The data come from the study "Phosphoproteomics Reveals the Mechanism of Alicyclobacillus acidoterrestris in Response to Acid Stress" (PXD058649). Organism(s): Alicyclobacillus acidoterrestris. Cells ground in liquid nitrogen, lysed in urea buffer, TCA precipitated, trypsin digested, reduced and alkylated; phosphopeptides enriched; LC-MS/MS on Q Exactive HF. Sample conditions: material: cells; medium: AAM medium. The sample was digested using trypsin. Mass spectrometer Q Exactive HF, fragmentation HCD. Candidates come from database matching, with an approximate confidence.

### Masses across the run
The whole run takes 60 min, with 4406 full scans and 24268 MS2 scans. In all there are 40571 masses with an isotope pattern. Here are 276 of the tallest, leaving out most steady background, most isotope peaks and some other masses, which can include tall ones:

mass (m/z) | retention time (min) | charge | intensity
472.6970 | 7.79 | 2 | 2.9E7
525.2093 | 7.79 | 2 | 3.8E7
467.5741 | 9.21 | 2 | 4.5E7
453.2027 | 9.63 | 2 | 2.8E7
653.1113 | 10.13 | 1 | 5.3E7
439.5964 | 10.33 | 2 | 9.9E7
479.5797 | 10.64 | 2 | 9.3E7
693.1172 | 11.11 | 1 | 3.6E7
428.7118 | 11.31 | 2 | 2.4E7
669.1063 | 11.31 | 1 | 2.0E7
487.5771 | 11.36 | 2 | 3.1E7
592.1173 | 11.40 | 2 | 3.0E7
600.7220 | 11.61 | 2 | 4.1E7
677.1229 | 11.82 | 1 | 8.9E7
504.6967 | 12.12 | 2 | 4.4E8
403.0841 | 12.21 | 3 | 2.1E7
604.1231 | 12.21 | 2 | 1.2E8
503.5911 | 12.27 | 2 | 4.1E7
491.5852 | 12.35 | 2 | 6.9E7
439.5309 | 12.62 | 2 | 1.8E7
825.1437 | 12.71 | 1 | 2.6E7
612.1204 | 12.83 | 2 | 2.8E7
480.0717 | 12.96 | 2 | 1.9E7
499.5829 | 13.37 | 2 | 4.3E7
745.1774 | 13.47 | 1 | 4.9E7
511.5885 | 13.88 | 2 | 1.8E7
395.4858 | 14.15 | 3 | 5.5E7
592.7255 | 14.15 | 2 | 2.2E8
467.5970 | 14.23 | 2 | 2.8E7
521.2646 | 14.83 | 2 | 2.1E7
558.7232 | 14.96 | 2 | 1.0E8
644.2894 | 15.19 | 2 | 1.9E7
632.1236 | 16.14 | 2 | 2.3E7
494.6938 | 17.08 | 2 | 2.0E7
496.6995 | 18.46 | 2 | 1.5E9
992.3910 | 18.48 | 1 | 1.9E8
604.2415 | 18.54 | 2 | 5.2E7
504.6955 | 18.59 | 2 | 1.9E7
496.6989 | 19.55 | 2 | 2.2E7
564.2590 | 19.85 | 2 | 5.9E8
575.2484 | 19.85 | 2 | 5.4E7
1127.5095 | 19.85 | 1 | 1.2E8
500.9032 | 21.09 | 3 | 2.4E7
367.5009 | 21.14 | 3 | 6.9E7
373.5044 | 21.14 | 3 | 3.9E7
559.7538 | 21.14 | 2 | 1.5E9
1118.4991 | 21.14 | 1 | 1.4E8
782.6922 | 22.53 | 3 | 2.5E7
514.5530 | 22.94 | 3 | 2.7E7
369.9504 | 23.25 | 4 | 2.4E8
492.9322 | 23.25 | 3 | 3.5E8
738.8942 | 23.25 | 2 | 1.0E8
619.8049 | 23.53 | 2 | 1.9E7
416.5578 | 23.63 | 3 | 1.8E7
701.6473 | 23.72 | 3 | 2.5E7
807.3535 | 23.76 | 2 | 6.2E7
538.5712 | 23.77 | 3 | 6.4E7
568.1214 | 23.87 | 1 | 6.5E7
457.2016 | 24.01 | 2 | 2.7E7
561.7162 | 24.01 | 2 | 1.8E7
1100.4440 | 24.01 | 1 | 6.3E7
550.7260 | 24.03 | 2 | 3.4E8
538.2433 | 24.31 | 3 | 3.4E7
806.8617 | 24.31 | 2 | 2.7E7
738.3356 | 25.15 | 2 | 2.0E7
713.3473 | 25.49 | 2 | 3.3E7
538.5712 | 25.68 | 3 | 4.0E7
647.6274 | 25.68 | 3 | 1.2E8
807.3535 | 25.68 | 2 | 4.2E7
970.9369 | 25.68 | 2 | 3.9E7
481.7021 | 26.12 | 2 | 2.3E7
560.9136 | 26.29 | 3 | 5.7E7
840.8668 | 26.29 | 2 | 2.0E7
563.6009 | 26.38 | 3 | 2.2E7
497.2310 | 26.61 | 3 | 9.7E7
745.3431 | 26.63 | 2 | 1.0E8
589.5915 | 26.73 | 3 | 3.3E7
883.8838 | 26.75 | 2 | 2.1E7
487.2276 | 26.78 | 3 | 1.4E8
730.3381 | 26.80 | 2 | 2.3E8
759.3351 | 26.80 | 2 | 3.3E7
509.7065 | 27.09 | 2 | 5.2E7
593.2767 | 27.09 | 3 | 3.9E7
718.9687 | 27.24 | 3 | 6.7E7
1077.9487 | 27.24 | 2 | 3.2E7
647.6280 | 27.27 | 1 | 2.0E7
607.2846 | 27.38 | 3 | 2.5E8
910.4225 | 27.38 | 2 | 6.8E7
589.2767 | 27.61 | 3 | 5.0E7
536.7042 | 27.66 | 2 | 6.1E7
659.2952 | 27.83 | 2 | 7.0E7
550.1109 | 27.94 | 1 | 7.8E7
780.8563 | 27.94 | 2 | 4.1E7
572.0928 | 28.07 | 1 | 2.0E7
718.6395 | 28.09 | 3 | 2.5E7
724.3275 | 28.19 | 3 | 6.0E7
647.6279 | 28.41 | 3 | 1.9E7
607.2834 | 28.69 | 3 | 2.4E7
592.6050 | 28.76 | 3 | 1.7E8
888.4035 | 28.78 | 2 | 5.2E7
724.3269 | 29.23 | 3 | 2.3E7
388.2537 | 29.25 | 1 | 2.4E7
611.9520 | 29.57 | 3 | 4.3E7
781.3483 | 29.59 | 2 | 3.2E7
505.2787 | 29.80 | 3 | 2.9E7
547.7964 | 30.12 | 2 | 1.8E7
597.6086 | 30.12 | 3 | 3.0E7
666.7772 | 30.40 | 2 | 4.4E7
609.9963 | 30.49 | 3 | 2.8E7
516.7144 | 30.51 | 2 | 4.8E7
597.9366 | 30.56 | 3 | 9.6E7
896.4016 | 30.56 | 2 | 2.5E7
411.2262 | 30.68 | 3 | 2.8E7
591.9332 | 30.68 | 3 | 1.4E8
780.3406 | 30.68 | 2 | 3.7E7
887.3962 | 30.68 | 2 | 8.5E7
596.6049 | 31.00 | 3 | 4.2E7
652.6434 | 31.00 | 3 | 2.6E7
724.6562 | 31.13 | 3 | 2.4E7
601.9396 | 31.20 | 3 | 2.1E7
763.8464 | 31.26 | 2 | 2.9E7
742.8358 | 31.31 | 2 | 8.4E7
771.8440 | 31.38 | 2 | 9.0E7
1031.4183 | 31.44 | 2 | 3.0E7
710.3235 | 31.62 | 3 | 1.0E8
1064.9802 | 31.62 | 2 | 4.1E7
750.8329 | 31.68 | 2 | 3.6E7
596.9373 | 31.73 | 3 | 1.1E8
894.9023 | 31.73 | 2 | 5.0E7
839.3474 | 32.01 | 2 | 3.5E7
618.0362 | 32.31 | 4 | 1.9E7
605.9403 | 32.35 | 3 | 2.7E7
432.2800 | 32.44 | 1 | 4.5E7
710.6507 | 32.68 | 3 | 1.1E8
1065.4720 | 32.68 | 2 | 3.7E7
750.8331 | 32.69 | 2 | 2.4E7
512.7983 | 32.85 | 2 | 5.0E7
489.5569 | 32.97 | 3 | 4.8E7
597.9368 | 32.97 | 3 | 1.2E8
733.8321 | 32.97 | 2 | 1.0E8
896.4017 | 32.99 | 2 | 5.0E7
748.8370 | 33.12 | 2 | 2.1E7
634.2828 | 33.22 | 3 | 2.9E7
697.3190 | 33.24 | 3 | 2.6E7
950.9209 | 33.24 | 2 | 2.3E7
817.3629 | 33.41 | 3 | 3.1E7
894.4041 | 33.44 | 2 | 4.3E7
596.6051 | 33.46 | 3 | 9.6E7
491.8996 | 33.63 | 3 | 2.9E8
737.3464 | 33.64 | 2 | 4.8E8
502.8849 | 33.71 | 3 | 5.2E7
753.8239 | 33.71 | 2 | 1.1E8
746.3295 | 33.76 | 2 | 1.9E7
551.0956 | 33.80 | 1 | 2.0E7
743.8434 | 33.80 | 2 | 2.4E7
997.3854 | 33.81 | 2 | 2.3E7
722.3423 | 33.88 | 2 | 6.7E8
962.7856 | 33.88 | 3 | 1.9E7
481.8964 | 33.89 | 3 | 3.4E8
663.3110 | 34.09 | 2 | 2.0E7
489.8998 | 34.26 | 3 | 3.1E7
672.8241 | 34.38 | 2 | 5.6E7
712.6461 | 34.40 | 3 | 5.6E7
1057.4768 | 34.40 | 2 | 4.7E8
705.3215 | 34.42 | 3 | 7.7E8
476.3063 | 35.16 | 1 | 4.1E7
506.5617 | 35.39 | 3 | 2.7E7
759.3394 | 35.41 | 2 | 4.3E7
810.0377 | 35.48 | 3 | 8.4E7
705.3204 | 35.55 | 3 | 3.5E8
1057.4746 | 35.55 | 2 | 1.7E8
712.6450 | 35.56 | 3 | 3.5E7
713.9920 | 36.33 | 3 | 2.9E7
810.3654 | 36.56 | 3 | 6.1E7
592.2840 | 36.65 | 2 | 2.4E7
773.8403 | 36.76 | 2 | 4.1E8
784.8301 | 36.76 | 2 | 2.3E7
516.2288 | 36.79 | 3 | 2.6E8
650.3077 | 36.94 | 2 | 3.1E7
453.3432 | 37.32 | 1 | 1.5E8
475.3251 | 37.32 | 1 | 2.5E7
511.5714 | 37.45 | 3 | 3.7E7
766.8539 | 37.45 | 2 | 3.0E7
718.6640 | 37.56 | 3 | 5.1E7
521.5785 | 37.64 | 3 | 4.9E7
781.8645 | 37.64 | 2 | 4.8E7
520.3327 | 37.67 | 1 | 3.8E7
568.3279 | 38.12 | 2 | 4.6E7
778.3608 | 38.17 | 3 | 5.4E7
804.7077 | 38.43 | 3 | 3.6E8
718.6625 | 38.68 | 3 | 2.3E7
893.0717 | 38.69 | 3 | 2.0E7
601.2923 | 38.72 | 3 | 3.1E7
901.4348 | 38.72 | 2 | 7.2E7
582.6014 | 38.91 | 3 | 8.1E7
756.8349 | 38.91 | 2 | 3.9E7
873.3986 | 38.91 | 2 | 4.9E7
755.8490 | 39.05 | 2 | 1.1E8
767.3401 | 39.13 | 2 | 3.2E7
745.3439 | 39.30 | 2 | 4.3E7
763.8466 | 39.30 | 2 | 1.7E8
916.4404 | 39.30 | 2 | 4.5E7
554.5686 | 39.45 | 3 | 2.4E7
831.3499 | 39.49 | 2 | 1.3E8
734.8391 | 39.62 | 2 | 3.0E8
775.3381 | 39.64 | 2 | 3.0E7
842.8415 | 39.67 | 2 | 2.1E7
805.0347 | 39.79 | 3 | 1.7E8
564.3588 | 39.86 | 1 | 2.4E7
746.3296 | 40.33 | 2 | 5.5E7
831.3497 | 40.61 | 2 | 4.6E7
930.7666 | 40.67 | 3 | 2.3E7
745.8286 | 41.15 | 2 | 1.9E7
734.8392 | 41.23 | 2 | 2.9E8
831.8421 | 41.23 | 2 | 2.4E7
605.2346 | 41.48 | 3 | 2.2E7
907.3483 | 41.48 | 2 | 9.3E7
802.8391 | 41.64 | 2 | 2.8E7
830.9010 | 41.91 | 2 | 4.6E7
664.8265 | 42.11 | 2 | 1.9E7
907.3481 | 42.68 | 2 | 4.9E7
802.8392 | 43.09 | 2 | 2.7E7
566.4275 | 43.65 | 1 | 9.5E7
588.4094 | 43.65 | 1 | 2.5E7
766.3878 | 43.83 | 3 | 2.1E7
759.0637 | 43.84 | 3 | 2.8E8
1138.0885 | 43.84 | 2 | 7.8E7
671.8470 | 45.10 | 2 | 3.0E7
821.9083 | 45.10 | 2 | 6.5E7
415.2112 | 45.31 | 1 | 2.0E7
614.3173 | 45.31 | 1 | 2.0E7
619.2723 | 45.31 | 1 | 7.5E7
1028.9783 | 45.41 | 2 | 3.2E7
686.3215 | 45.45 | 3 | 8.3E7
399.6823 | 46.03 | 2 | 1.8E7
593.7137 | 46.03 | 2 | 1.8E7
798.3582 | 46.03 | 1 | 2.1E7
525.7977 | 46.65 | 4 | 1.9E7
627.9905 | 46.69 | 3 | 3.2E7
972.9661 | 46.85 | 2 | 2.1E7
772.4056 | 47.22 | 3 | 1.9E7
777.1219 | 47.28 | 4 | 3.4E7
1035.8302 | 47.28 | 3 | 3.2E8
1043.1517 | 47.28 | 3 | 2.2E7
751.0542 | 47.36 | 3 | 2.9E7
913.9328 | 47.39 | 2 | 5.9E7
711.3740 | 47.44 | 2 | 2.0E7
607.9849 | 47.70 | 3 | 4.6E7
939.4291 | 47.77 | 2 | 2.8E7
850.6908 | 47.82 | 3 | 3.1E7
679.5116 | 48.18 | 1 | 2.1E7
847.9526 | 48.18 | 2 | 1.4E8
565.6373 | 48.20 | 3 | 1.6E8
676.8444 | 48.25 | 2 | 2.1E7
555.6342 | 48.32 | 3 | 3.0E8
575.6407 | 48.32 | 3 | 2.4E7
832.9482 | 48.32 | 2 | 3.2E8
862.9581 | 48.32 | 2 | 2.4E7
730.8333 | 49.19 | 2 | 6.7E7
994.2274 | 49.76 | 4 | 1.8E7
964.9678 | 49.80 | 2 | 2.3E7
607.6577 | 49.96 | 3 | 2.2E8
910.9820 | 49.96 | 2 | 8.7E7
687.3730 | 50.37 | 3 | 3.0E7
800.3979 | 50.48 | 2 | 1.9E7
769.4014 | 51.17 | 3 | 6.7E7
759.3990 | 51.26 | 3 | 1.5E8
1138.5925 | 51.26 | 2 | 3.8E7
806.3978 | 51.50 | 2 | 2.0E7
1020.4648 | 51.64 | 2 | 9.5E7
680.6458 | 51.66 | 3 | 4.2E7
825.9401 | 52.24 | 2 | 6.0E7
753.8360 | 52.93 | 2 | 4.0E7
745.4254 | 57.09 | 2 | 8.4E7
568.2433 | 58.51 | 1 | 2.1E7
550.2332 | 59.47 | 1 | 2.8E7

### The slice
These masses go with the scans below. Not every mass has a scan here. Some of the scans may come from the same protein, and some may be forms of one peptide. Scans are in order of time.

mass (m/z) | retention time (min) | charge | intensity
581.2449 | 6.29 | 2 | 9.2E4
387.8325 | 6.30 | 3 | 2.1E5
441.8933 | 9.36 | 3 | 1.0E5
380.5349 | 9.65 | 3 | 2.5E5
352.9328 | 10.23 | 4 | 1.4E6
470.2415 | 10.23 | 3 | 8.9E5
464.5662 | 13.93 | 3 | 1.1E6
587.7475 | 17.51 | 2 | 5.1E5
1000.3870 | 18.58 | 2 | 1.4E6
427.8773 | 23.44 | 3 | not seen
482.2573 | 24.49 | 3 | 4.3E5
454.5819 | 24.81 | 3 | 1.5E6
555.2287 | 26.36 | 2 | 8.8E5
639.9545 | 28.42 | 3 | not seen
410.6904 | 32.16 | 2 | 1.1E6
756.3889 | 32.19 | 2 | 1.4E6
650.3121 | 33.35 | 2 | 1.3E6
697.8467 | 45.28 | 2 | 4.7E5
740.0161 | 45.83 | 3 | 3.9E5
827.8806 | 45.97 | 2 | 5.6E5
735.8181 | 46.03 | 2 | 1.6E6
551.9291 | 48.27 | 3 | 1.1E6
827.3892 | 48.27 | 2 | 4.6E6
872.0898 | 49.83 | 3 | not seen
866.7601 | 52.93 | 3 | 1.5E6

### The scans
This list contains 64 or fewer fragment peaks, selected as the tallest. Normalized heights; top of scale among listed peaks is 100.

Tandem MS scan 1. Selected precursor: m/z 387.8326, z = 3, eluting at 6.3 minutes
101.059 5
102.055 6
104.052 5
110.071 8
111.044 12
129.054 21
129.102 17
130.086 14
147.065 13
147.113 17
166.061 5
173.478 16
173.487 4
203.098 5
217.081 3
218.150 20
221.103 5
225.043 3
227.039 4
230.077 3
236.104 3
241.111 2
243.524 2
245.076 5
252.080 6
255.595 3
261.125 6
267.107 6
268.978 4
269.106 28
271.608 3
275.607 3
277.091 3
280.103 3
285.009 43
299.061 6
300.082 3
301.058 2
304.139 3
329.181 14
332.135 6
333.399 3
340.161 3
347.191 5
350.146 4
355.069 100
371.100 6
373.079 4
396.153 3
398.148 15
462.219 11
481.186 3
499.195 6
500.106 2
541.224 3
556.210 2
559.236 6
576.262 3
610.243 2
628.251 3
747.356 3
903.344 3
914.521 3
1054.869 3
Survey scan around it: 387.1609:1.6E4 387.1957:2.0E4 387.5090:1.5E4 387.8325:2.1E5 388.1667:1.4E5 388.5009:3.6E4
Candidate sequences:
1. MHETSNDEAK (confidence 0.99)
Assigned peaks: 102.06 -> imm(E), 104.05 -> imm(M), 110.07 -> imm(H), 129.10 -> y1-H2O, 130.09 -> y1-NH3, 147.11 -> y1, 218.15 -> y2, 241.11 -> a2, 269.11 -> b2, 329.18 -> y3-H2O, 347.19 -> y3, 398.15 -> b3, 462.22 -> y4, 481.19 -> b4-H2O, 499.20 -> b4, 559.24 -> y5-NH3, 576.26 -> y5

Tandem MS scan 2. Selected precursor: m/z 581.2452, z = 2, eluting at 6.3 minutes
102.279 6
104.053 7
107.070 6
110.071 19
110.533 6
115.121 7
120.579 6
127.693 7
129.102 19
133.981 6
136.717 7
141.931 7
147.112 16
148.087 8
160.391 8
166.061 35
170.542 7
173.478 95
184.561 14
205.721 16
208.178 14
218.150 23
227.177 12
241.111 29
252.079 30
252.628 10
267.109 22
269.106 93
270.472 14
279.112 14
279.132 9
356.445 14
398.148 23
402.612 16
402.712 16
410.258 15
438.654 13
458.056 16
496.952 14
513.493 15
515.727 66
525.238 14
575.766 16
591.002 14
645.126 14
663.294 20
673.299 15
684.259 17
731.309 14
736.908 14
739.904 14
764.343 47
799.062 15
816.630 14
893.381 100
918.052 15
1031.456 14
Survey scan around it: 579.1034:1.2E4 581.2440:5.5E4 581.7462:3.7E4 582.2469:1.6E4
Same neutral mass as scan 1, at another charge and at about the same time. The peaks in common include scan 1's b2, b3, y1 and y2.
Candidate sequences:
1. MHETSNDEAK (confidence 0.99)
Assigned peaks: 104.05 -> imm(M), 110.07 -> imm(H), 129.10 -> y1-H2O, 147.11 -> y1, 218.15 -> y2, 241.11 -> a2, 269.11 -> b2, 398.15 -> b3, 515.73 -> y9++, 663.29 -> y6, 764.34 -> y7, 893.38 -> y8

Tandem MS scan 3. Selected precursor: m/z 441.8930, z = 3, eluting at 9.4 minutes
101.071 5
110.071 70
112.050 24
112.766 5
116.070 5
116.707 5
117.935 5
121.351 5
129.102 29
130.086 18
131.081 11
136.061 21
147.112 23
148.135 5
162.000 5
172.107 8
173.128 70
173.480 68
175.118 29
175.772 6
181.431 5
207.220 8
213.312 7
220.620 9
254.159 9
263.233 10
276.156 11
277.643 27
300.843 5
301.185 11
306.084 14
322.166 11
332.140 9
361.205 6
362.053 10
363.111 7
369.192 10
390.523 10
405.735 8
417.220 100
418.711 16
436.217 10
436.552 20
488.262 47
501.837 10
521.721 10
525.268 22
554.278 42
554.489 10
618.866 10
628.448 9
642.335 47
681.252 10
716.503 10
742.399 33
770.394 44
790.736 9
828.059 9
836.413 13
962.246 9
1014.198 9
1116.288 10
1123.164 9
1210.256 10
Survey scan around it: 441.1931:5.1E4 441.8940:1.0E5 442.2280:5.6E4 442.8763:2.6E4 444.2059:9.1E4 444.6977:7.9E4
Candidate sequences:
1. RPYAPGQHGQGR (confidence 0.99)
Assigned peaks: 101.07 -> imm(Q), 110.07 -> imm(H), 175.12 -> y1, 254.16 -> b2, 277.64 -> y5++, 417.22 -> b3, 418.71 -> y8++, 436.22 -> precursor-NH3+++, 488.26 -> b4, 554.28 -> y5, 642.34 -> b6, 742.40 -> a7, 770.39 -> b7, 836.41 -> y8

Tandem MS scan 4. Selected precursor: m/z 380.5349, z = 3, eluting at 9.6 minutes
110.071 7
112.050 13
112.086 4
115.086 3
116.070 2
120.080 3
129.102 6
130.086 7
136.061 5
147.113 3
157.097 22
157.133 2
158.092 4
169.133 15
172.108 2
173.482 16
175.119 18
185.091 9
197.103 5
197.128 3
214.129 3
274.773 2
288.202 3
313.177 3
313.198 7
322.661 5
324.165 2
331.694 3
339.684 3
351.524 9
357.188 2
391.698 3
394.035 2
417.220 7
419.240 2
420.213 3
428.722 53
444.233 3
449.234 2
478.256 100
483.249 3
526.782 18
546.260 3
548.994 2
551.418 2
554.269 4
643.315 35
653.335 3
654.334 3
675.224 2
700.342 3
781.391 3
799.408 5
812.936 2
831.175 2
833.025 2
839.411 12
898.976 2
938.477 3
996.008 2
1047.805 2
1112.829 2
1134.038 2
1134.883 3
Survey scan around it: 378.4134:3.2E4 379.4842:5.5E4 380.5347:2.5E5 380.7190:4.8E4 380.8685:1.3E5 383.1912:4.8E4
Candidate sequences:
1. SPVGRPENQR (confidence 0.99)
Assigned peaks: 112.09 -> imm(R-NH3), 157.10 -> a2, 158.09 -> y1-NH3, 169.13 -> PV-CO internal, 175.12 -> y1, 185.09 -> b2, 197.13 -> PV internal, 214.13 -> GR internal, 313.20 -> VGR internal, 351.52 -> y9+++, 391.70 -> y6-NH3++, 417.22 -> y3, 420.21 -> y7-NH3++, 428.72 -> y7++, 478.26 -> y8++, 526.78 -> y9++, 546.26 -> y4, 643.32 -> y5, 839.41 -> y7-NH3, 938.48 -> y8-NH3

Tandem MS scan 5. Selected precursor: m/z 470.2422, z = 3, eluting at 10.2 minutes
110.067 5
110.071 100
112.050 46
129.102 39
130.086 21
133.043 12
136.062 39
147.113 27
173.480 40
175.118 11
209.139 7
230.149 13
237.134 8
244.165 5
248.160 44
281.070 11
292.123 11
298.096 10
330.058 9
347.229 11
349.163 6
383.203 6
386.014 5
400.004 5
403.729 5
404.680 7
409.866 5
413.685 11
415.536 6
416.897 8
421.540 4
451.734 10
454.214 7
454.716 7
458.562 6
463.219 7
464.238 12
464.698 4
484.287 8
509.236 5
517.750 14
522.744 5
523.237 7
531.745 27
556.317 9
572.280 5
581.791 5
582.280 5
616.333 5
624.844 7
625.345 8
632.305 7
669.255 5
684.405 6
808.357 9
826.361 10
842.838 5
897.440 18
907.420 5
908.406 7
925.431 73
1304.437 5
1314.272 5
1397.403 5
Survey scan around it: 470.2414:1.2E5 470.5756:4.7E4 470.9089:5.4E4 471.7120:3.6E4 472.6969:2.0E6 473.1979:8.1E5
Candidate sequences:
1. C[Carbamidomethyl]HERAATVHVTK (confidence 0.99)
Assigned peaks: 110.07 -> imm(H), 129.10 -> y1-H2O, 130.09 -> y1-NH3, 133.04 -> a1, 147.11 -> y1, 209.14 -> VH-CO internal, 230.15 -> y2-H2O, 237.13 -> VH internal, 248.16 -> y2, 292.12 -> b4++, 298.10 -> b2, 347.23 -> y3, 404.68 -> b7-H2O++, 413.69 -> b7++, 416.90 -> y11+++, 454.21 -> b8-H2O++, 454.72 -> b8-H2O++ M+1, 463.22 -> b8++, 464.24 -> precursor-H2O+++, 484.29 -> y4, 522.74 -> b9-H2O++, 523.24 -> b9-NH3++, 531.75 -> b9++, 556.32 -> y10++, 572.28 -> b10-H2O++, 616.33 -> y11-NH3++, 624.84 -> y11++, 625.35 -> y11++ M+1, 684.41 -> y6, 808.36 -> b7-H2O, 826.36 -> b7, 897.44 -> a8, 907.42 -> b8-H2O, 908.41 -> b8-NH3, 925.43 -> b8

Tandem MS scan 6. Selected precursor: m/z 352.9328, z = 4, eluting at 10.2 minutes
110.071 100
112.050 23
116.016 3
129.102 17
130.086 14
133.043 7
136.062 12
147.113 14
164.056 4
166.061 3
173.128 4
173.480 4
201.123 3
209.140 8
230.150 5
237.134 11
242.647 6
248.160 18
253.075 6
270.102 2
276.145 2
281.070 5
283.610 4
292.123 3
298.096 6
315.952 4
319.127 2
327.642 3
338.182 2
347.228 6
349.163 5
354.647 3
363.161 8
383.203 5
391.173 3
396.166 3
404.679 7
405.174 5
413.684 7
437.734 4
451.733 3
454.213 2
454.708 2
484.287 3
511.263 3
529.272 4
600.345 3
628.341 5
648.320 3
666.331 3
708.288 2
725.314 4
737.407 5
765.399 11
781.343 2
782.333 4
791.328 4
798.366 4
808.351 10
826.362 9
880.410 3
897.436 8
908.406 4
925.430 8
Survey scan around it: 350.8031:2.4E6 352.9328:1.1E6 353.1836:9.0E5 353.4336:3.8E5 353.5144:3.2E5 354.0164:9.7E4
Same neutral mass as scan 5, at another charge and at about the same time. Shared peaks include that scan's b4++, b7, b7++, b8, y1, y2, y3 and y4.
Candidate sequences:
1. C[Carbamidomethyl]HERAATVHVTK (confidence 0.99)
Assigned peaks: 110.07 -> imm(H), 129.10 -> y1-H2O, 130.09 -> y1-NH3, 133.04 -> a1, 147.11 -> y1, 173.13 -> TV-CO internal, 201.12 -> TV internal, 209.14 -> VH-CO internal, 230.15 -> y2-H2O, 237.13 -> VH internal, 242.65 -> y4++, 248.16 -> y2, 270.10 -> a2, 283.61 -> b4-NH3++, 292.12 -> b4++, 298.10 -> b2, 319.13 -> b5-NH3++, 327.64 -> b5++, 338.18 -> TVH internal, 347.23 -> y3, 354.65 -> b6-NH3++, 363.16 -> b6++, 404.68 -> b7-H2O++, 405.17 -> b7-NH3++, 413.68 -> b7++, 454.21 -> b8-H2O++, 454.71 -> b8-NH3++, 484.29 -> y4, 708.29 -> b6-NH3, 725.31 -> b6, 798.37 -> a7, 808.35 -> b7-H2O, 826.36 -> b7, 897.44 -> a8, 908.41 -> b8-NH3, 925.43 -> b8

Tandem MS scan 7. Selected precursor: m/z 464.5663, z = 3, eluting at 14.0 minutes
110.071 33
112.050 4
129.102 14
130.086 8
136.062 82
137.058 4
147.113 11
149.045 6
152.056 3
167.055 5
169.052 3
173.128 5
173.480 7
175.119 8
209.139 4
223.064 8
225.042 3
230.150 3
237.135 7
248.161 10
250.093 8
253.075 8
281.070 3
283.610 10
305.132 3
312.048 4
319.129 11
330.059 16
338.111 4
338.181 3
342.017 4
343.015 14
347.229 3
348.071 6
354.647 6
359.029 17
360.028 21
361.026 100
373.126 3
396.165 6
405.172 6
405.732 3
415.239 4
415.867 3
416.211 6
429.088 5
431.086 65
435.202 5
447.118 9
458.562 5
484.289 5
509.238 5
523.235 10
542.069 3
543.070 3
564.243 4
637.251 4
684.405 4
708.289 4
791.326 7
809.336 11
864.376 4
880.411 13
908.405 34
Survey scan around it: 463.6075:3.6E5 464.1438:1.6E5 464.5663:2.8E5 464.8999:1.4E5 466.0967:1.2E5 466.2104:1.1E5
Compared with scan 6, this peptide measures about 17.03 Da lighter. Recurring here: that scan's y1, y2, y3 and y4. Shifted by that mass, divided by the ion's charge: that scan's b2 to 281.07, b4++ to 283.61, b5++ to 319.13, b6 to 708.29, b6++ to 354.65.
Candidate sequences:
1. C[Pyro-carbamidomethyl]HERAATVHVTK (confidence 0.75)
Assigned peaks: 110.07 -> imm(H), 129.10 -> y1-H2O, 130.09 -> y1-NH3, 147.11 -> y1, 230.15 -> y2-H2O, 248.16 -> y2, 253.08 -> a2, 281.07 -> b2, 283.61 -> b4++, 319.13 -> b5++, 338.18 -> TVH internal, 347.23 -> y3, 354.65 -> b6++, 396.17 -> b7-H2O++, 405.17 -> b7++, 458.56 -> precursor-H2O+++, 484.29 -> y4, 523.24 -> b9++, 637.25 -> b5, 684.41 -> y6, 708.29 -> b6, 791.33 -> b7-H2O, 809.34 -> b7, 880.41 -> a8, 908.41 -> b8

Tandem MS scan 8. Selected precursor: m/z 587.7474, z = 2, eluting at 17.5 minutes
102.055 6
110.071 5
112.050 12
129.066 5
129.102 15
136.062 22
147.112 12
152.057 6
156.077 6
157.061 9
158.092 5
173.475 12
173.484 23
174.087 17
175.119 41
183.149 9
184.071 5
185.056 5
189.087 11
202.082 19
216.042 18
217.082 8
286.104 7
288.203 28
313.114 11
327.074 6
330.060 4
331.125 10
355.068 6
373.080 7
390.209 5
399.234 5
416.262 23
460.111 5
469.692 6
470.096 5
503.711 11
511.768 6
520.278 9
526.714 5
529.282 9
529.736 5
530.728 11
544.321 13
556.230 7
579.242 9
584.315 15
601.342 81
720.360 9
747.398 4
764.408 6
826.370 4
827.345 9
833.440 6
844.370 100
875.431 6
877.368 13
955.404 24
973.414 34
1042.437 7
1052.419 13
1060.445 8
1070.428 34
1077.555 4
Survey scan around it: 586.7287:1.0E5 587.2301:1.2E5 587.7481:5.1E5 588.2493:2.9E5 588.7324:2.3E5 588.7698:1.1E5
Candidate sequences:
1. NSEY[Phospho]GQQLR (confidence 0.99)
Assigned peaks: 102.06 -> imm(E), 158.09 -> y1-NH3, 174.09 -> a2, 175.12 -> y1, 184.07 -> b2-H2O, 185.06 -> b2-NH3, 189.09 -> SE-CO internal, 202.08 -> b2, 216.04 -> imm(Y(ph)), 217.08 -> SE internal, 288.20 -> y2, 313.11 -> b3-H2O, 331.13 -> b3, 355.07 -> EY[Phospho]-H2O internal, 373.08 -> EY[Phospho] internal, 399.23 -> y3-NH3, 416.26 -> y3, 460.11 -> SEY[Phospho] internal, 530.73 -> y8++, 544.32 -> y4, 584.32 -> y5-NH3, 601.34 -> y5, 827.35 -> y6-NH3, 844.37 -> y6, 955.40 -> y7-H2O, 973.41 -> y7, 1042.44 -> y8-H2O, 1060.45 -> y8

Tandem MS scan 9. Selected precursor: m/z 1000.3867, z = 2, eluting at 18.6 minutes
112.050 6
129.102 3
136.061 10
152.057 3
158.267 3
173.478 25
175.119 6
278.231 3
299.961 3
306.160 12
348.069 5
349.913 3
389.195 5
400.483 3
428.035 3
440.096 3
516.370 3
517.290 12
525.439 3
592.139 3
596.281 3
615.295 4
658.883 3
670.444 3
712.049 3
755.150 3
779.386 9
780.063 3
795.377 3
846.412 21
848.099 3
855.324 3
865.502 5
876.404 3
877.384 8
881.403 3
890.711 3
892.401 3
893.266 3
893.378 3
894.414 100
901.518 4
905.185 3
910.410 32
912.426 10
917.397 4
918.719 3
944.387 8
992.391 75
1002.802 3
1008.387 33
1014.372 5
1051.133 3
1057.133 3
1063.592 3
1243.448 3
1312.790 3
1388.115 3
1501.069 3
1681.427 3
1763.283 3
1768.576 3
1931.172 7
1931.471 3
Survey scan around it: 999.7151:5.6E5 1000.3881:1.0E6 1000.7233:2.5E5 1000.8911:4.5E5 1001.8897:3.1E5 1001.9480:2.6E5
Candidate sequences: none found

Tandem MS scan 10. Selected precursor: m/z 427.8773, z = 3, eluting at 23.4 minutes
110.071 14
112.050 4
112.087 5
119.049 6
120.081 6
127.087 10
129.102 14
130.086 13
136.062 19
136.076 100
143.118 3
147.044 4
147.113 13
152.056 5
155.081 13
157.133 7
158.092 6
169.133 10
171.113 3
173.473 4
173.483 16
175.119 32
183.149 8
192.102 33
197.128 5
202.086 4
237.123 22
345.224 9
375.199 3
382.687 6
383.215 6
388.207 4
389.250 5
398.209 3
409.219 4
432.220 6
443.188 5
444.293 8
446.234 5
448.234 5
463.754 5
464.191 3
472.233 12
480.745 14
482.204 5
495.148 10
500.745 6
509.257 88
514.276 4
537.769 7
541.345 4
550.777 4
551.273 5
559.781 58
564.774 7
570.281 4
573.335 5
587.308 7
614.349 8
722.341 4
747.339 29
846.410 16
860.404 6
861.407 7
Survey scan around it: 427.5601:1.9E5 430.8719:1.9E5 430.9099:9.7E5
Candidate sequences:
1. YTGPVC[Carbamidomethyl]RLC[Carbamidomethyl]R (confidence 0.99)
Assigned peaks: 112.09 -> imm(R-NH3), 127.09 -> GP-CO internal, 136.08 -> imm(Y), 155.08 -> GP internal, 158.09 -> y1-NH3, 169.13 -> PV-CO internal, 175.12 -> y1, 197.13 -> PV internal, 237.12 -> a2, 382.69 -> y5++, 432.22 -> y6++, 448.23 -> y3, 472.23 -> y7-NH3++, 480.75 -> y7++, 500.75 -> y8-NH3++, 509.26 -> y8++, 550.78 -> y9-H2O++, 551.27 -> y9-NH3++, 559.78 -> y9++, 587.31 -> y4-NH3, 747.34 -> y5-NH3, 846.41 -> y6-NH3

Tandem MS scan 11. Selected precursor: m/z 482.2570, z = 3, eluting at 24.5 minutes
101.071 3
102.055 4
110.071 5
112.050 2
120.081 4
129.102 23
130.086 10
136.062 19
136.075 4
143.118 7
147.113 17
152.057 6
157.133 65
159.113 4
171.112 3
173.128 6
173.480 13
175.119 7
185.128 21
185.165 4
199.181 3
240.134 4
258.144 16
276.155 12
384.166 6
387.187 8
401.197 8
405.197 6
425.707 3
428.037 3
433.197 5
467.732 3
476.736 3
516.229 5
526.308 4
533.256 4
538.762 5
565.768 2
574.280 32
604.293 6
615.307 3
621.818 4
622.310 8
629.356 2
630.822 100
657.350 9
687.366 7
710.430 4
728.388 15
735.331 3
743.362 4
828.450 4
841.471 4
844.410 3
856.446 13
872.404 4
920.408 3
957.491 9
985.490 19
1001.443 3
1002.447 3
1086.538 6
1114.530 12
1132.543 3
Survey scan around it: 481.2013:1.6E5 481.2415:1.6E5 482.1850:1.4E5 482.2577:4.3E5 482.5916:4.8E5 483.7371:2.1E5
Candidate sequences:
1. ALLARANMAQEEK (confidence 0.99)
Assigned peaks: 101.07 -> imm(Q), 102.06 -> imm(E), 129.10 -> y1-H2O, 130.09 -> y1-NH3, 147.11 -> y1, 157.13 -> a2, 185.13 -> b2, 258.14 -> y2-H2O, 276.16 -> y2, 387.19 -> y3-H2O, 405.20 -> y3, 516.23 -> y4-NH3, 533.26 -> y4, 538.76 -> y9++, 565.77 -> y10-NH3++, 574.28 -> y10++, 604.29 -> y5, 621.82 -> y11-H2O++, 622.31 -> y11-NH3++, 630.82 -> y11++, 687.37 -> y12++, 710.43 -> b7, 735.33 -> y6, 841.47 -> b8, 920.41 -> y8

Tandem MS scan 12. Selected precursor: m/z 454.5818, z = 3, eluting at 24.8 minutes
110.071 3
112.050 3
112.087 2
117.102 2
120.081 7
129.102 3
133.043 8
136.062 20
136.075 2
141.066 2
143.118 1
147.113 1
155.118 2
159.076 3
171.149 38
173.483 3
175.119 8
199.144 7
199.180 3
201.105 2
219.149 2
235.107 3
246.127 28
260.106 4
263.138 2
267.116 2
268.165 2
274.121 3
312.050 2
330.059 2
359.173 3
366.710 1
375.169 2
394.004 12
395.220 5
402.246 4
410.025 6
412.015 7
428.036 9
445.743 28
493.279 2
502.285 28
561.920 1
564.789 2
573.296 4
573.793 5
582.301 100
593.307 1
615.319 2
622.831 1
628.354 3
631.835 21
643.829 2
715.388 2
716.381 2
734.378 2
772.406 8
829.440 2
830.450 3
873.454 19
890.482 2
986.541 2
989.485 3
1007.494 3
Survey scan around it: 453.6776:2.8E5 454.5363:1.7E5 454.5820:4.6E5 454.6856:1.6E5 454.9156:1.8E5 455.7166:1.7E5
Candidate sequences:
1. VVC[Carbamidomethyl]ITGSSRGIGR (confidence 0.99)
Assigned peaks: 112.09 -> imm(R-NH3), 133.04 -> imm(C(cam)), 141.07 -> TG-H2O internal, 159.08 -> TG internal, 171.15 -> a2, 175.12 -> y1, 199.14 -> b2, 246.13 -> C[Carbamidomethyl]I-CO internal, 260.11 -> VC[Carbamidomethyl] internal, 274.12 -> C[Carbamidomethyl]I internal, 359.17 -> b3, 366.71 -> y7++, 375.17 -> C[Carbamidomethyl]IT internal, 395.22 -> y8++, 402.25 -> y4, 445.74 -> y9++, 493.28 -> y10-H2O++, 502.29 -> y10++, 573.79 -> y11-NH3++, 582.30 -> y11++, 622.83 -> y12-H2O++, 628.35 -> y6-NH3, 631.84 -> y12++, 715.39 -> y7-NH3, 772.41 -> y8-NH3, 873.45 -> y9-NH3, 890.48 -> y9, 986.54 -> y10-NH3

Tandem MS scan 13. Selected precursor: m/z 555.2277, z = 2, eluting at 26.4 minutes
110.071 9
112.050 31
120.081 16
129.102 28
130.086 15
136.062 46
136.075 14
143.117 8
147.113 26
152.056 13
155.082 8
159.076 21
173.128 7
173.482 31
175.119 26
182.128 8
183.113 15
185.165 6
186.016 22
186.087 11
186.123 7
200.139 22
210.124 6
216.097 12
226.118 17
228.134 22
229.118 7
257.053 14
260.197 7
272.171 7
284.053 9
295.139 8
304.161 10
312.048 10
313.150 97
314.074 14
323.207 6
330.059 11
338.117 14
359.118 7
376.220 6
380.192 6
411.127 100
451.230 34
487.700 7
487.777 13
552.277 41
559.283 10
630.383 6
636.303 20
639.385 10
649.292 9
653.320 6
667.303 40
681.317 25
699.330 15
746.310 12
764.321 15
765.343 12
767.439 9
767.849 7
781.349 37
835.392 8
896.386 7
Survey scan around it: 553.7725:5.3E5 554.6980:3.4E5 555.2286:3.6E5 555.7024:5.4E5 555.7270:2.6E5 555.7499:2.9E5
Candidate sequences:
1. QVLDGGEPGAS[Phospho] (confidence 0.99)
Assigned peaks: 159.08 -> y2-H3PO4, 186.02 -> y1, 200.14 -> a2, 210.12 -> b2-H2O, 216.10 -> y3-H3PO4, 226.12 -> PGA internal, 228.13 -> b2, 257.05 -> y2, 313.15 -> y4-H3PO4, 314.07 -> y3, 323.21 -> b3-H2O, 359.12 -> DGGE internal, 411.13 -> y4, 552.28 -> b6-H2O, 681.32 -> b7-H2O, 699.33 -> b7, 835.39 -> b9-H2O

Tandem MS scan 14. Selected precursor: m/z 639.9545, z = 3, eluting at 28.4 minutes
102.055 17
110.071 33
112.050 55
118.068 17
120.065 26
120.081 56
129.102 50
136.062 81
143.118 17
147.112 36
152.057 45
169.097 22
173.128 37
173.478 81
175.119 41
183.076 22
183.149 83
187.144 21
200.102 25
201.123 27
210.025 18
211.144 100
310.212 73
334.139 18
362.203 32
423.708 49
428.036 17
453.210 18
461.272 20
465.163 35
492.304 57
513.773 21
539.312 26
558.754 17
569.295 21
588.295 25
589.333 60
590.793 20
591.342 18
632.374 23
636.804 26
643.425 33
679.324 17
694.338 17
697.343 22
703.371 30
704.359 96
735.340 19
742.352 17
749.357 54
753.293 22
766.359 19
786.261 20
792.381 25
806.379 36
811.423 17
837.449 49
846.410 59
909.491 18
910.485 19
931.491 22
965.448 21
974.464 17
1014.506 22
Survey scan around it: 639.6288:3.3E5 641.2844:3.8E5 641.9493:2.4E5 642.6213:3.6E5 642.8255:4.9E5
Candidate sequences:
1. T[Phospho]NTHEGIAPAPPAQYDR (confidence 0.45)
2. TNT[Phospho]HEGIAPAPPAQYDR (confidence 0.40)
The doubt is over which residue is modified.
Assigned peaks for the first candidate: 102.06 -> imm(E), 110.07 -> imm(H), 175.12 -> y1, 423.71 -> y7++, 453.21 -> y3, 735.34 -> b7-H3PO4, 749.36 -> y6, 806.38 -> b8-H3PO4, 846.41 -> y7, 974.46 -> b10-H3PO4, 1014.51 -> y9

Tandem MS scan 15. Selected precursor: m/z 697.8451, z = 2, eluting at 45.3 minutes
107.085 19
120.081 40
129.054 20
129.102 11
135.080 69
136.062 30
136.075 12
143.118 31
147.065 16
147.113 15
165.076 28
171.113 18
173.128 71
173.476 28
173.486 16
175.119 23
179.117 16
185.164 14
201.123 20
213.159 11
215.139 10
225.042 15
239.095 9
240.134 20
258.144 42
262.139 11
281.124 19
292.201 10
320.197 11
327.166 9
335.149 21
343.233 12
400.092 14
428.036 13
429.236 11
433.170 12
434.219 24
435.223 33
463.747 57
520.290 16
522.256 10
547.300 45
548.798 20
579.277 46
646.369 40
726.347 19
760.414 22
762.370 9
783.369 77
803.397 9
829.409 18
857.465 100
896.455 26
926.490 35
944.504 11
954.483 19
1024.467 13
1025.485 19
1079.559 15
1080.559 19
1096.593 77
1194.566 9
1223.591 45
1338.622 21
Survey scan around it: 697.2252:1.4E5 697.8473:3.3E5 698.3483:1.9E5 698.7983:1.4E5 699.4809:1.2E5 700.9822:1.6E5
Candidate sequences:
1. SIGIS[Phospho]PNVIVC[Carbamidomethyl]R (confidence 0.99)
Assigned peaks: 143.12 -> IG-CO internal, 171.11 -> IG internal, 173.13 -> a2, 175.12 -> y1, 185.16 -> VI-CO internal, 201.12 -> b2, 213.16 -> VI internal, 240.13 -> b3-H2O, 258.14 -> b3, 335.15 -> y2, 429.24 -> y7++, 434.22 -> y3, 463.75 -> y8-H3PO4++, 520.29 -> y9-H3PO4++, 547.30 -> y4, 548.80 -> y10-H3PO4++, 646.37 -> y5, 760.41 -> y6, 857.47 -> y7, 926.49 -> y8-H3PO4, 1024.47 -> y8, 1096.59 -> y10-H3PO4, 1194.57 -> y10

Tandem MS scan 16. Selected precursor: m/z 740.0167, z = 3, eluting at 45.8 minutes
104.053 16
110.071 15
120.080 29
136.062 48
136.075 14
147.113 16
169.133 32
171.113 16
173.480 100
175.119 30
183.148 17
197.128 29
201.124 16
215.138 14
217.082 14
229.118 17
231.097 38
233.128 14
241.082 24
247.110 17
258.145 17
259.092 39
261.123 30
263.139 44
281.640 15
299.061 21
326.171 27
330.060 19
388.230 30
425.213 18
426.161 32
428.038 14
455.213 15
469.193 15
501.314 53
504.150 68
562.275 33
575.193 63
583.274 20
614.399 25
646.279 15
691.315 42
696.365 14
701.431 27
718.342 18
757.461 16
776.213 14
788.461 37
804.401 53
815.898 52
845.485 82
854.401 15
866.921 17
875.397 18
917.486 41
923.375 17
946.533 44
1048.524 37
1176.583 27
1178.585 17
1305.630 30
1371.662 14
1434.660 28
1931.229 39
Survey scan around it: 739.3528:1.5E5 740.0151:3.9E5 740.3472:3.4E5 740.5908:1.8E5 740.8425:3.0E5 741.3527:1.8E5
Candidate sequences:
1. EEIDTPVEEQMIIEHYSR (confidence 0.99)
Assigned peaks: 104.05 -> imm(M), 110.07 -> imm(H), 136.08 -> imm(Y), 175.12 -> y1, 231.10 -> a2, 241.08 -> b2-H2O, 259.09 -> b2, 281.64 -> y4++, 326.17 -> PVE internal, 425.21 -> y3, 455.21 -> PVEE internal, 469.19 -> b4-H2O, 562.28 -> y4, 583.27 -> PVEEQ internal, 691.32 -> y5, 804.40 -> y6, 815.90 -> y13++, 917.49 -> y7, 1048.52 -> y8, 1176.58 -> y9, 1305.63 -> y10, 1434.66 -> y11

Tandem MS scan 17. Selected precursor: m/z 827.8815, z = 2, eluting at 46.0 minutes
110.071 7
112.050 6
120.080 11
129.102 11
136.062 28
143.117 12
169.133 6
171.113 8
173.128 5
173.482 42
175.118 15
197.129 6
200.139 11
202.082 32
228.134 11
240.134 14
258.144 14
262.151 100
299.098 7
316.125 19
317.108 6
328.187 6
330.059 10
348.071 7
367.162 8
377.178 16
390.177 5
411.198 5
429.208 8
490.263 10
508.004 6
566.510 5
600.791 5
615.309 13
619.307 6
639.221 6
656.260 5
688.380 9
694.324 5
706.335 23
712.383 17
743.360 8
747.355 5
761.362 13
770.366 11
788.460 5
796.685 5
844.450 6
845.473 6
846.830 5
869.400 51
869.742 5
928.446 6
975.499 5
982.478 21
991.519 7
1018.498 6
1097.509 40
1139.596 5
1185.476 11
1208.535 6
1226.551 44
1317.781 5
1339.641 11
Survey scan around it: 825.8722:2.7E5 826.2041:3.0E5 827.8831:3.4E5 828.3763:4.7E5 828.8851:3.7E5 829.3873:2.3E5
Candidate sequences:
1. SNNLEDIYSELN[Deamidated]SR (confidence 0.99)
Assigned peaks: 175.12 -> y1, 200.14 -> NL-CO internal, 202.08 -> b2, 228.13 -> NL internal, 262.15 -> y2, 299.10 -> b3-NH3, 316.13 -> b3, 377.18 -> y3, 411.20 -> b4-H2O, 429.21 -> b4, 490.26 -> y4, 619.31 -> y5, 706.34 -> y6, 869.40 -> y7, 982.48 -> y8, 1097.51 -> y9, 1208.54 -> y10-H2O, 1226.55 -> y10, 1339.64 -> y11

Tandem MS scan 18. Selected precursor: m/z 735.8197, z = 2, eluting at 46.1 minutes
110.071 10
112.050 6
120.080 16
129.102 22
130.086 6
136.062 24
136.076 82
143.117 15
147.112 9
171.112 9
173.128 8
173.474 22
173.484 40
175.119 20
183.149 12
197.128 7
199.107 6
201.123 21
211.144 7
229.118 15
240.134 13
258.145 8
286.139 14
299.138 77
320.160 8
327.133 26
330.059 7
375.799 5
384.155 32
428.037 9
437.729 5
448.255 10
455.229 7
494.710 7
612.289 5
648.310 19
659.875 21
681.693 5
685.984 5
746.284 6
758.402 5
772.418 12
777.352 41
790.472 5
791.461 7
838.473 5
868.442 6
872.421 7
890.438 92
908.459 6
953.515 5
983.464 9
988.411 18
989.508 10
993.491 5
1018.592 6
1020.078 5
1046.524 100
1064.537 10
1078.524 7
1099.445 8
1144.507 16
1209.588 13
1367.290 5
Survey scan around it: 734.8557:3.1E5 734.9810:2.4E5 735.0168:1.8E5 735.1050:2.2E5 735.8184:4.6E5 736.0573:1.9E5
Candidate sequences:
1. YYGVLES[Phospho]QFER (confidence 0.99)
Assigned peaks: 120.08 -> imm(F), 136.08 -> imm(Y), 175.12 -> y1, 299.14 -> a2, 320.16 -> YGV internal, 327.13 -> b2, 384.16 -> b3, 494.71 -> y7++, 648.31 -> y5-H3PO4, 746.28 -> y5, 777.35 -> y6-H3PO4, 890.44 -> y7-H3PO4, 988.41 -> y7, 989.51 -> y8-H3PO4, 1046.52 -> y9-H3PO4, 1144.51 -> y9, 1209.59 -> y10-H3PO4

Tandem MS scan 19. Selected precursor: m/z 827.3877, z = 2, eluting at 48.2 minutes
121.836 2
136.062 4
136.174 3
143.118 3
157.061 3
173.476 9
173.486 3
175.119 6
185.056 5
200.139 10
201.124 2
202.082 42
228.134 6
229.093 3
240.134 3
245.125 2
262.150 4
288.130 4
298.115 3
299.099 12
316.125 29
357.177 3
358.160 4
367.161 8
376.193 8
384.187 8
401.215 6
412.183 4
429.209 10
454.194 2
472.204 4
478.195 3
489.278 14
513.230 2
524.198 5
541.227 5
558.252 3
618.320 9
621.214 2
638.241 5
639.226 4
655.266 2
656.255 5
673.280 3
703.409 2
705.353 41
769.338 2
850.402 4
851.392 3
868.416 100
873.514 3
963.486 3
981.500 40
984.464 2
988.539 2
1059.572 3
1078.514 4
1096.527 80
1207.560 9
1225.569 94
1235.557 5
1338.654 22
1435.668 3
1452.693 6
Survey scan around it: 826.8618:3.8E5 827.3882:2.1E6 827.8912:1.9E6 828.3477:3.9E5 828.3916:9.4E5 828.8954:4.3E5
Against scan 17, the neutral mass is about 0.99 Da lighter. Shared peaks include scan 17's b2, b3, b4, y1 and y2. Shifted by that mass: that scan's y3 to 376.19, y4 to 489.28, y5 to 618.32, y6 to 705.35, y7 to 868.42.
Candidate sequences:
1. SNNLEDIYSELNSR (confidence 0.99)
Assigned peaks: 175.12 -> y1, 185.06 -> b2-NH3, 200.14 -> NL-CO internal, 202.08 -> b2, 228.13 -> NL internal, 229.09 -> NN internal, 245.13 -> y2-NH3, 262.15 -> y2, 288.13 -> a3, 298.12 -> b3-H2O, 299.10 -> b3-NH3, 316.13 -> b3, 357.18 -> NLE internal, 358.16 -> LED internal, 376.19 -> y3, 401.22 -> a4, 412.18 -> b4-NH3, 429.21 -> b4, 472.20 -> NLED internal, 489.28 -> y4, 541.23 -> b5-NH3, 558.25 -> b5, 618.32 -> y5, 655.27 -> b6-H2O, 656.26 -> b6-NH3, 673.28 -> b6, 705.35 -> y6, 769.34 -> b7-NH3, 850.40 -> y7-H2O, 851.39 -> y7-NH3, 868.42 -> y7, 963.49 -> y8-H2O, 981.50 -> y8, 1078.51 -> y9-H2O, 1096.53 -> y9, 1207.56 -> y10-H2O, 1225.57 -> y10, 1338.65 -> y11, 1435.67 -> y12-NH3, 1452.69 -> y12

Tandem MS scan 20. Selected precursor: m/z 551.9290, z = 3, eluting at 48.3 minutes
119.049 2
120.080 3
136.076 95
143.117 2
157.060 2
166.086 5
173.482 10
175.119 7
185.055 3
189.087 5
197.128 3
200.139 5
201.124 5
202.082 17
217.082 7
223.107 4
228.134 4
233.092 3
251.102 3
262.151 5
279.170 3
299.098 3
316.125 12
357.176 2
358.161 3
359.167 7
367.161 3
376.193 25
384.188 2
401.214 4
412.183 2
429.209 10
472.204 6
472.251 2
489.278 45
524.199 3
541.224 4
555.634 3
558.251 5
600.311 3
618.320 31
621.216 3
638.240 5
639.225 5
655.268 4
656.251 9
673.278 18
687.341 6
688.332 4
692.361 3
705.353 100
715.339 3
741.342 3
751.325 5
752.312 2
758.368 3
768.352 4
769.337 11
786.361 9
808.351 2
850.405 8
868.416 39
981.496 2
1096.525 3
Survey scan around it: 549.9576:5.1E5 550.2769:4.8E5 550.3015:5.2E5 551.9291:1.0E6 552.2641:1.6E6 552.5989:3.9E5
The same neutral mass as scan 19, in a different charge state and at about the same time. The peaks in common include that scan's y2, y3, y4, y5, y6, y7, y8 and y9.
Candidate sequences:
1. SNNLEDIYSELNSR (confidence 0.99)
Assigned peaks: 136.08 -> imm(Y), 175.12 -> y1, 185.06 -> b2-NH3, 189.09 -> SE-CO internal, 200.14 -> NL-CO internal, 202.08 -> b2, 217.08 -> SE internal, 223.11 -> YS-CO internal, 228.13 -> NL internal, 233.09 -> YS-H2O internal, 251.10 -> YS internal, 262.15 -> y2, 299.10 -> b3-NH3, 316.13 -> b3, 357.18 -> NLE internal, 358.16 -> LED internal, 359.17 -> y3-NH3, 376.19 -> y3, 401.21 -> a4, 412.18 -> b4-NH3, 429.21 -> b4, 472.20 -> NLED internal, 472.25 -> y4-NH3, 489.28 -> y4, 541.22 -> b5-NH3, 558.25 -> b5, 600.31 -> y5-H2O, 618.32 -> y5, 655.27 -> b6-H2O, 656.25 -> b6-NH3, 673.28 -> b6, 687.34 -> y6-H2O, 688.33 -> y6-NH3, 705.35 -> y6, 758.37 -> a7, 768.35 -> b7-H2O, 769.34 -> b7-NH3, 786.36 -> b7, 850.41 -> y7-H2O, 868.42 -> y7, 981.50 -> y8, 1096.53 -> y9

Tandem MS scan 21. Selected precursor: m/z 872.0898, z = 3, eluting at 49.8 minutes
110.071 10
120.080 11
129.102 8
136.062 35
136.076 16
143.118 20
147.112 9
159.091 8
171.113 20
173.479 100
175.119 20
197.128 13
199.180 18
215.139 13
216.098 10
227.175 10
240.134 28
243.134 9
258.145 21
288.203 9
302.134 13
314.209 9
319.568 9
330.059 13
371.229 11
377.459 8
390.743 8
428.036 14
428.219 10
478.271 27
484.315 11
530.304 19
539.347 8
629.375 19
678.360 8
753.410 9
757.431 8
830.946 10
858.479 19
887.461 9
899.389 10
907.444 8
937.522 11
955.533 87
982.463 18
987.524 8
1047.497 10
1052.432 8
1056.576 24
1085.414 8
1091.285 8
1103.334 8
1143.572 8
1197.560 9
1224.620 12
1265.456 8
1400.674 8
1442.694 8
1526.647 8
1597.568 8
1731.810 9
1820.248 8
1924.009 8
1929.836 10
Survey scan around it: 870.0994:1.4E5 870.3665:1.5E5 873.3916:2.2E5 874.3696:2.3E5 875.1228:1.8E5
Candidate sequences:
1. LLSGLLNM[Oxidation]ESS[Phospho]PGYTPTQVNQLR (confidence 0.65)
2. LLSGLLNM[Oxidation]ES[Phospho]SPGYTPTQVNQLR (confidence 0.20)
3. LLSGLLNM[Oxidation]ESSPGY[Phospho]TPTQVNQLR (confidence 0.10)
The doubt is over which residue is modified.
Assigned peaks for the first candidate: 136.08 -> imm(Y), 175.12 -> y1, 199.18 -> a2, 227.18 -> b2, 240.13 -> LSG-H2O internal, 258.15 -> LSG internal, 288.20 -> y2, 314.21 -> b3, 371.23 -> b4, 478.27 -> y8++, 484.32 -> b5, 530.30 -> y4, 629.38 -> y5, 678.36 -> y12-H2O++, 757.43 -> y6, 858.48 -> b8, 937.52 -> y8-H2O, 955.53 -> y8, 987.52 -> b9, 1056.58 -> y9, 1143.57 -> b11-H3PO4

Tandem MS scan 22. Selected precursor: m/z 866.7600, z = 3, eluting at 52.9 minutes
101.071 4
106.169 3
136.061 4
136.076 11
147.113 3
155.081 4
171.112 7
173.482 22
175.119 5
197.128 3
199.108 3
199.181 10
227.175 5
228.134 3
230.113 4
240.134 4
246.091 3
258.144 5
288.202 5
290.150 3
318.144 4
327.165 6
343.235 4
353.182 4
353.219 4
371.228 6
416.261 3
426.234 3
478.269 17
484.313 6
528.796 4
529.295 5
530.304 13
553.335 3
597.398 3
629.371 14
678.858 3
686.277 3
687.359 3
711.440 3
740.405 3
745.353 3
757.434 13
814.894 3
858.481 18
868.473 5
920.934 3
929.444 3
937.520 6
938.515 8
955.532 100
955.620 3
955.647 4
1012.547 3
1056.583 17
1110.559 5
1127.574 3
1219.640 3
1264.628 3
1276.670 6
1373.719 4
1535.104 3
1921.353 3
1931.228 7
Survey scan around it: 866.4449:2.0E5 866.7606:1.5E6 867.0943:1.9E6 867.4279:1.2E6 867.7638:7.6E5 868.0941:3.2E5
Candidate sequences:
1. LLSGLLNMESS[Phospho]PGYTPTQVNQLR (confidence 0.65)
2. LLSGLLNMES[Phospho]SPGYTPTQVNQLR (confidence 0.35)
The doubt is over which residue is modified.
Assigned peaks for the first candidate: 101.07 -> imm(Q), 136.08 -> imm(Y), 155.08 -> PG internal, 171.11 -> GL internal, 175.12 -> y1, 199.11 -> TP internal, 199.18 -> a2, 227.18 -> b2, 228.13 -> LN internal, 230.11 -> TQ internal, 240.13 -> LSG-H2O internal, 246.09 -> NM internal, 258.14 -> LSG internal, 288.20 -> y2, 318.14 -> PGY internal, 327.17 -> PTQ internal, 343.24 -> a4, 353.22 -> b4-H2O, 371.23 -> b4, 416.26 -> y3, 426.23 -> PTQV internal, 478.27 -> y8++, 484.31 -> b5, 528.80 -> y9++, 530.30 -> y4, 597.40 -> b6, 629.37 -> y5, 687.36 -> y12++, 711.44 -> b7, 740.41 -> y6-NH3, 757.43 -> y6, 858.48 -> y7, 937.52 -> y8-H2O, 938.52 -> y8-NH3, 955.53 -> y8, 1056.58 -> y9, 1127.57 -> b11-H3PO4, 1219.64 -> y10, 1276.67 -> y11, 1373.72 -> y12

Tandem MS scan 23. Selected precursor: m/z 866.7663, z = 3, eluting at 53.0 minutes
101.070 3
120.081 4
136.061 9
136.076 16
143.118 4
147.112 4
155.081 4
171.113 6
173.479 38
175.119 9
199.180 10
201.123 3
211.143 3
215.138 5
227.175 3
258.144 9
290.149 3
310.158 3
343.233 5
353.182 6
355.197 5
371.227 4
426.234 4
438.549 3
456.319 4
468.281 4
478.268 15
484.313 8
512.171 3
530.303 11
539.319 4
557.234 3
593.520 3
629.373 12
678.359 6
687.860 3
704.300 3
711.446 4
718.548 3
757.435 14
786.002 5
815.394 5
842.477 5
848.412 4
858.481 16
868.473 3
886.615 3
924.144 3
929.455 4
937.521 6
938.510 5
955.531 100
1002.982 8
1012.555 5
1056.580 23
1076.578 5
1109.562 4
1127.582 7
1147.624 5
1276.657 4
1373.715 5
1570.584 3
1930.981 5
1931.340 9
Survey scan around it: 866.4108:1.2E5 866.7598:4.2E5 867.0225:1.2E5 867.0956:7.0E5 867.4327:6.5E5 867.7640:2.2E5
Candidate sequences:
1. LLSGLLNMESS[Phospho]PGYTPTQVNQLR (confidence 0.60)
2. LLSGLLNMES[Phospho]SPGYTPTQVNQLR (confidence 0.30)
The doubt is over which residue is modified.
Assigned peaks for the first candidate: 101.07 -> imm(Q), 136.08 -> imm(Y), 143.12 -> GL-CO internal, 155.08 -> PG internal, 171.11 -> GL internal, 175.12 -> y1, 199.18 -> a2, 201.12 -> LS internal, 227.18 -> b2, 258.14 -> LSG internal, 343.23 -> a4, 371.23 -> b4, 426.23 -> PTQV internal, 456.32 -> a5, 478.27 -> y8++, 484.31 -> b5, 530.30 -> y4, 629.37 -> y5, 678.36 -> y12-H2O++, 711.45 -> b7, 757.44 -> y6, 842.48 -> b8, 858.48 -> y7, 937.52 -> y8-H2O, 938.51 -> y8-NH3, 955.53 -> y8, 1056.58 -> y9, 1127.58 -> b11-H3PO4, 1276.66 -> y11, 1373.72 -> y12

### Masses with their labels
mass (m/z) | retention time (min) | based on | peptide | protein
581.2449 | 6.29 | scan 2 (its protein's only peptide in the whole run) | MHETSNDEAK | XRE family transcriptional regulator (T0CJR0) (rests on one peptide)
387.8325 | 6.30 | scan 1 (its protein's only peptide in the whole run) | MHETSNDEAK | XRE family transcriptional regulator (T0CJR0) (rests on one peptide)
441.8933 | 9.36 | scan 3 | RPYAPGQHGQGR | rpsD
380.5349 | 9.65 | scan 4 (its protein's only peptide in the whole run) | SPVGRPENQR | rpmD (rests on one peptide)
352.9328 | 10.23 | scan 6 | C[Carbamidomethyl]HERAATVHVTK | UvrB/UvrC motif-containing protein (T0D842)
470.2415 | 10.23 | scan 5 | C[Carbamidomethyl]HERAATVHVTK | UvrB/UvrC motif-containing protein (T0D842)
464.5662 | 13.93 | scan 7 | C[Pyro-carbamidomethyl]HERAATVHVTK (uncertain) | UvrB/UvrC motif-containing protein (T0D842), if the peptide is right
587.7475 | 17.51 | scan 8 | NSEY[Phospho]GQQLR | rpsD
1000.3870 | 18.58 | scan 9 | no label | -
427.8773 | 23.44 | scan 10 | YTGPVC[Carbamidomethyl]RLC[Carbamidomethyl]R | rpsD
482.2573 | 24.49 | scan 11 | ALLARANMAQEEK | fabL
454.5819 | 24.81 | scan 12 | VVC[Carbamidomethyl]ITGSSRGIGR | fabL
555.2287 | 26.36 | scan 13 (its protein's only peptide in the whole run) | QVLDGGEPGAS[Phospho] | purE (rests on one peptide)
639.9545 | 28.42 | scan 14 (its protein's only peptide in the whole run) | T[Phospho]NTHEGIAPAPPAQYDR (site uncertain) | Uncharacterized protein (T0BUJ1) (rests on one peptide)
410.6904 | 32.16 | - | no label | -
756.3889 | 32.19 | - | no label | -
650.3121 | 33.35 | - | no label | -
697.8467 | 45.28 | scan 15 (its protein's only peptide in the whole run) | SIGIS[Phospho]PNVIVC[Carbamidomethyl]R | pyrG (rests on one peptide)
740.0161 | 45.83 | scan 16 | EEIDTPVEEQMIIEHYSR | rpsD
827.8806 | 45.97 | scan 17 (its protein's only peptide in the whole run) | SNNLEDIYSELN[Deamidated]SR | Uncharacterized protein (T0CFM8) (rests on one peptide)
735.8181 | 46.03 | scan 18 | YYGVLES[Phospho]QFER | rpsD
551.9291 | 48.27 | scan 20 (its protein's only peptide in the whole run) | SNNLEDIYSELNSR | Uncharacterized protein (T0CFM8) (rests on one peptide)
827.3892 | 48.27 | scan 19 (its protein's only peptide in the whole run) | SNNLEDIYSELNSR | Uncharacterized protein (T0CFM8) (rests on one peptide)
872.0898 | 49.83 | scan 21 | LLSGLLNM[Oxidation]ESS[Phospho]PGYTPTQVNQLR (site uncertain) | UvrB/UvrC motif-containing protein (T0D842)
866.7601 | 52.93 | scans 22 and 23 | LLSGLLNMESS[Phospho]PGYTPTQVNQLR (site uncertain) | UvrB/UvrC motif-containing protein (T0D842)

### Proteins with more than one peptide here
- Scans 3, 8, 10, 16 and 18: 5 peptides of Small ribosomal subunit protein uS4 (rpsD, T0BZP8). These scans cover residues 4-13, 36-47, 50-58, 66-76 and 191-208 of its 208 residues.
- Scans 5, 6, 21, 22 and 23: 2 peptides of UvrB/UvrC motif-containing protein (K1I37_01525, T0D842). These scans cover residues 6-17 and 54-76 of its 172 residues. Scan 7 may belong here too.
- Scans 11 and 12: 2 peptides of Enoyl-[acyl-carrier-protein] reductase FabL (fabL, T0C564). These scans cover residues 13-25 and 63-75 of its 257 residues.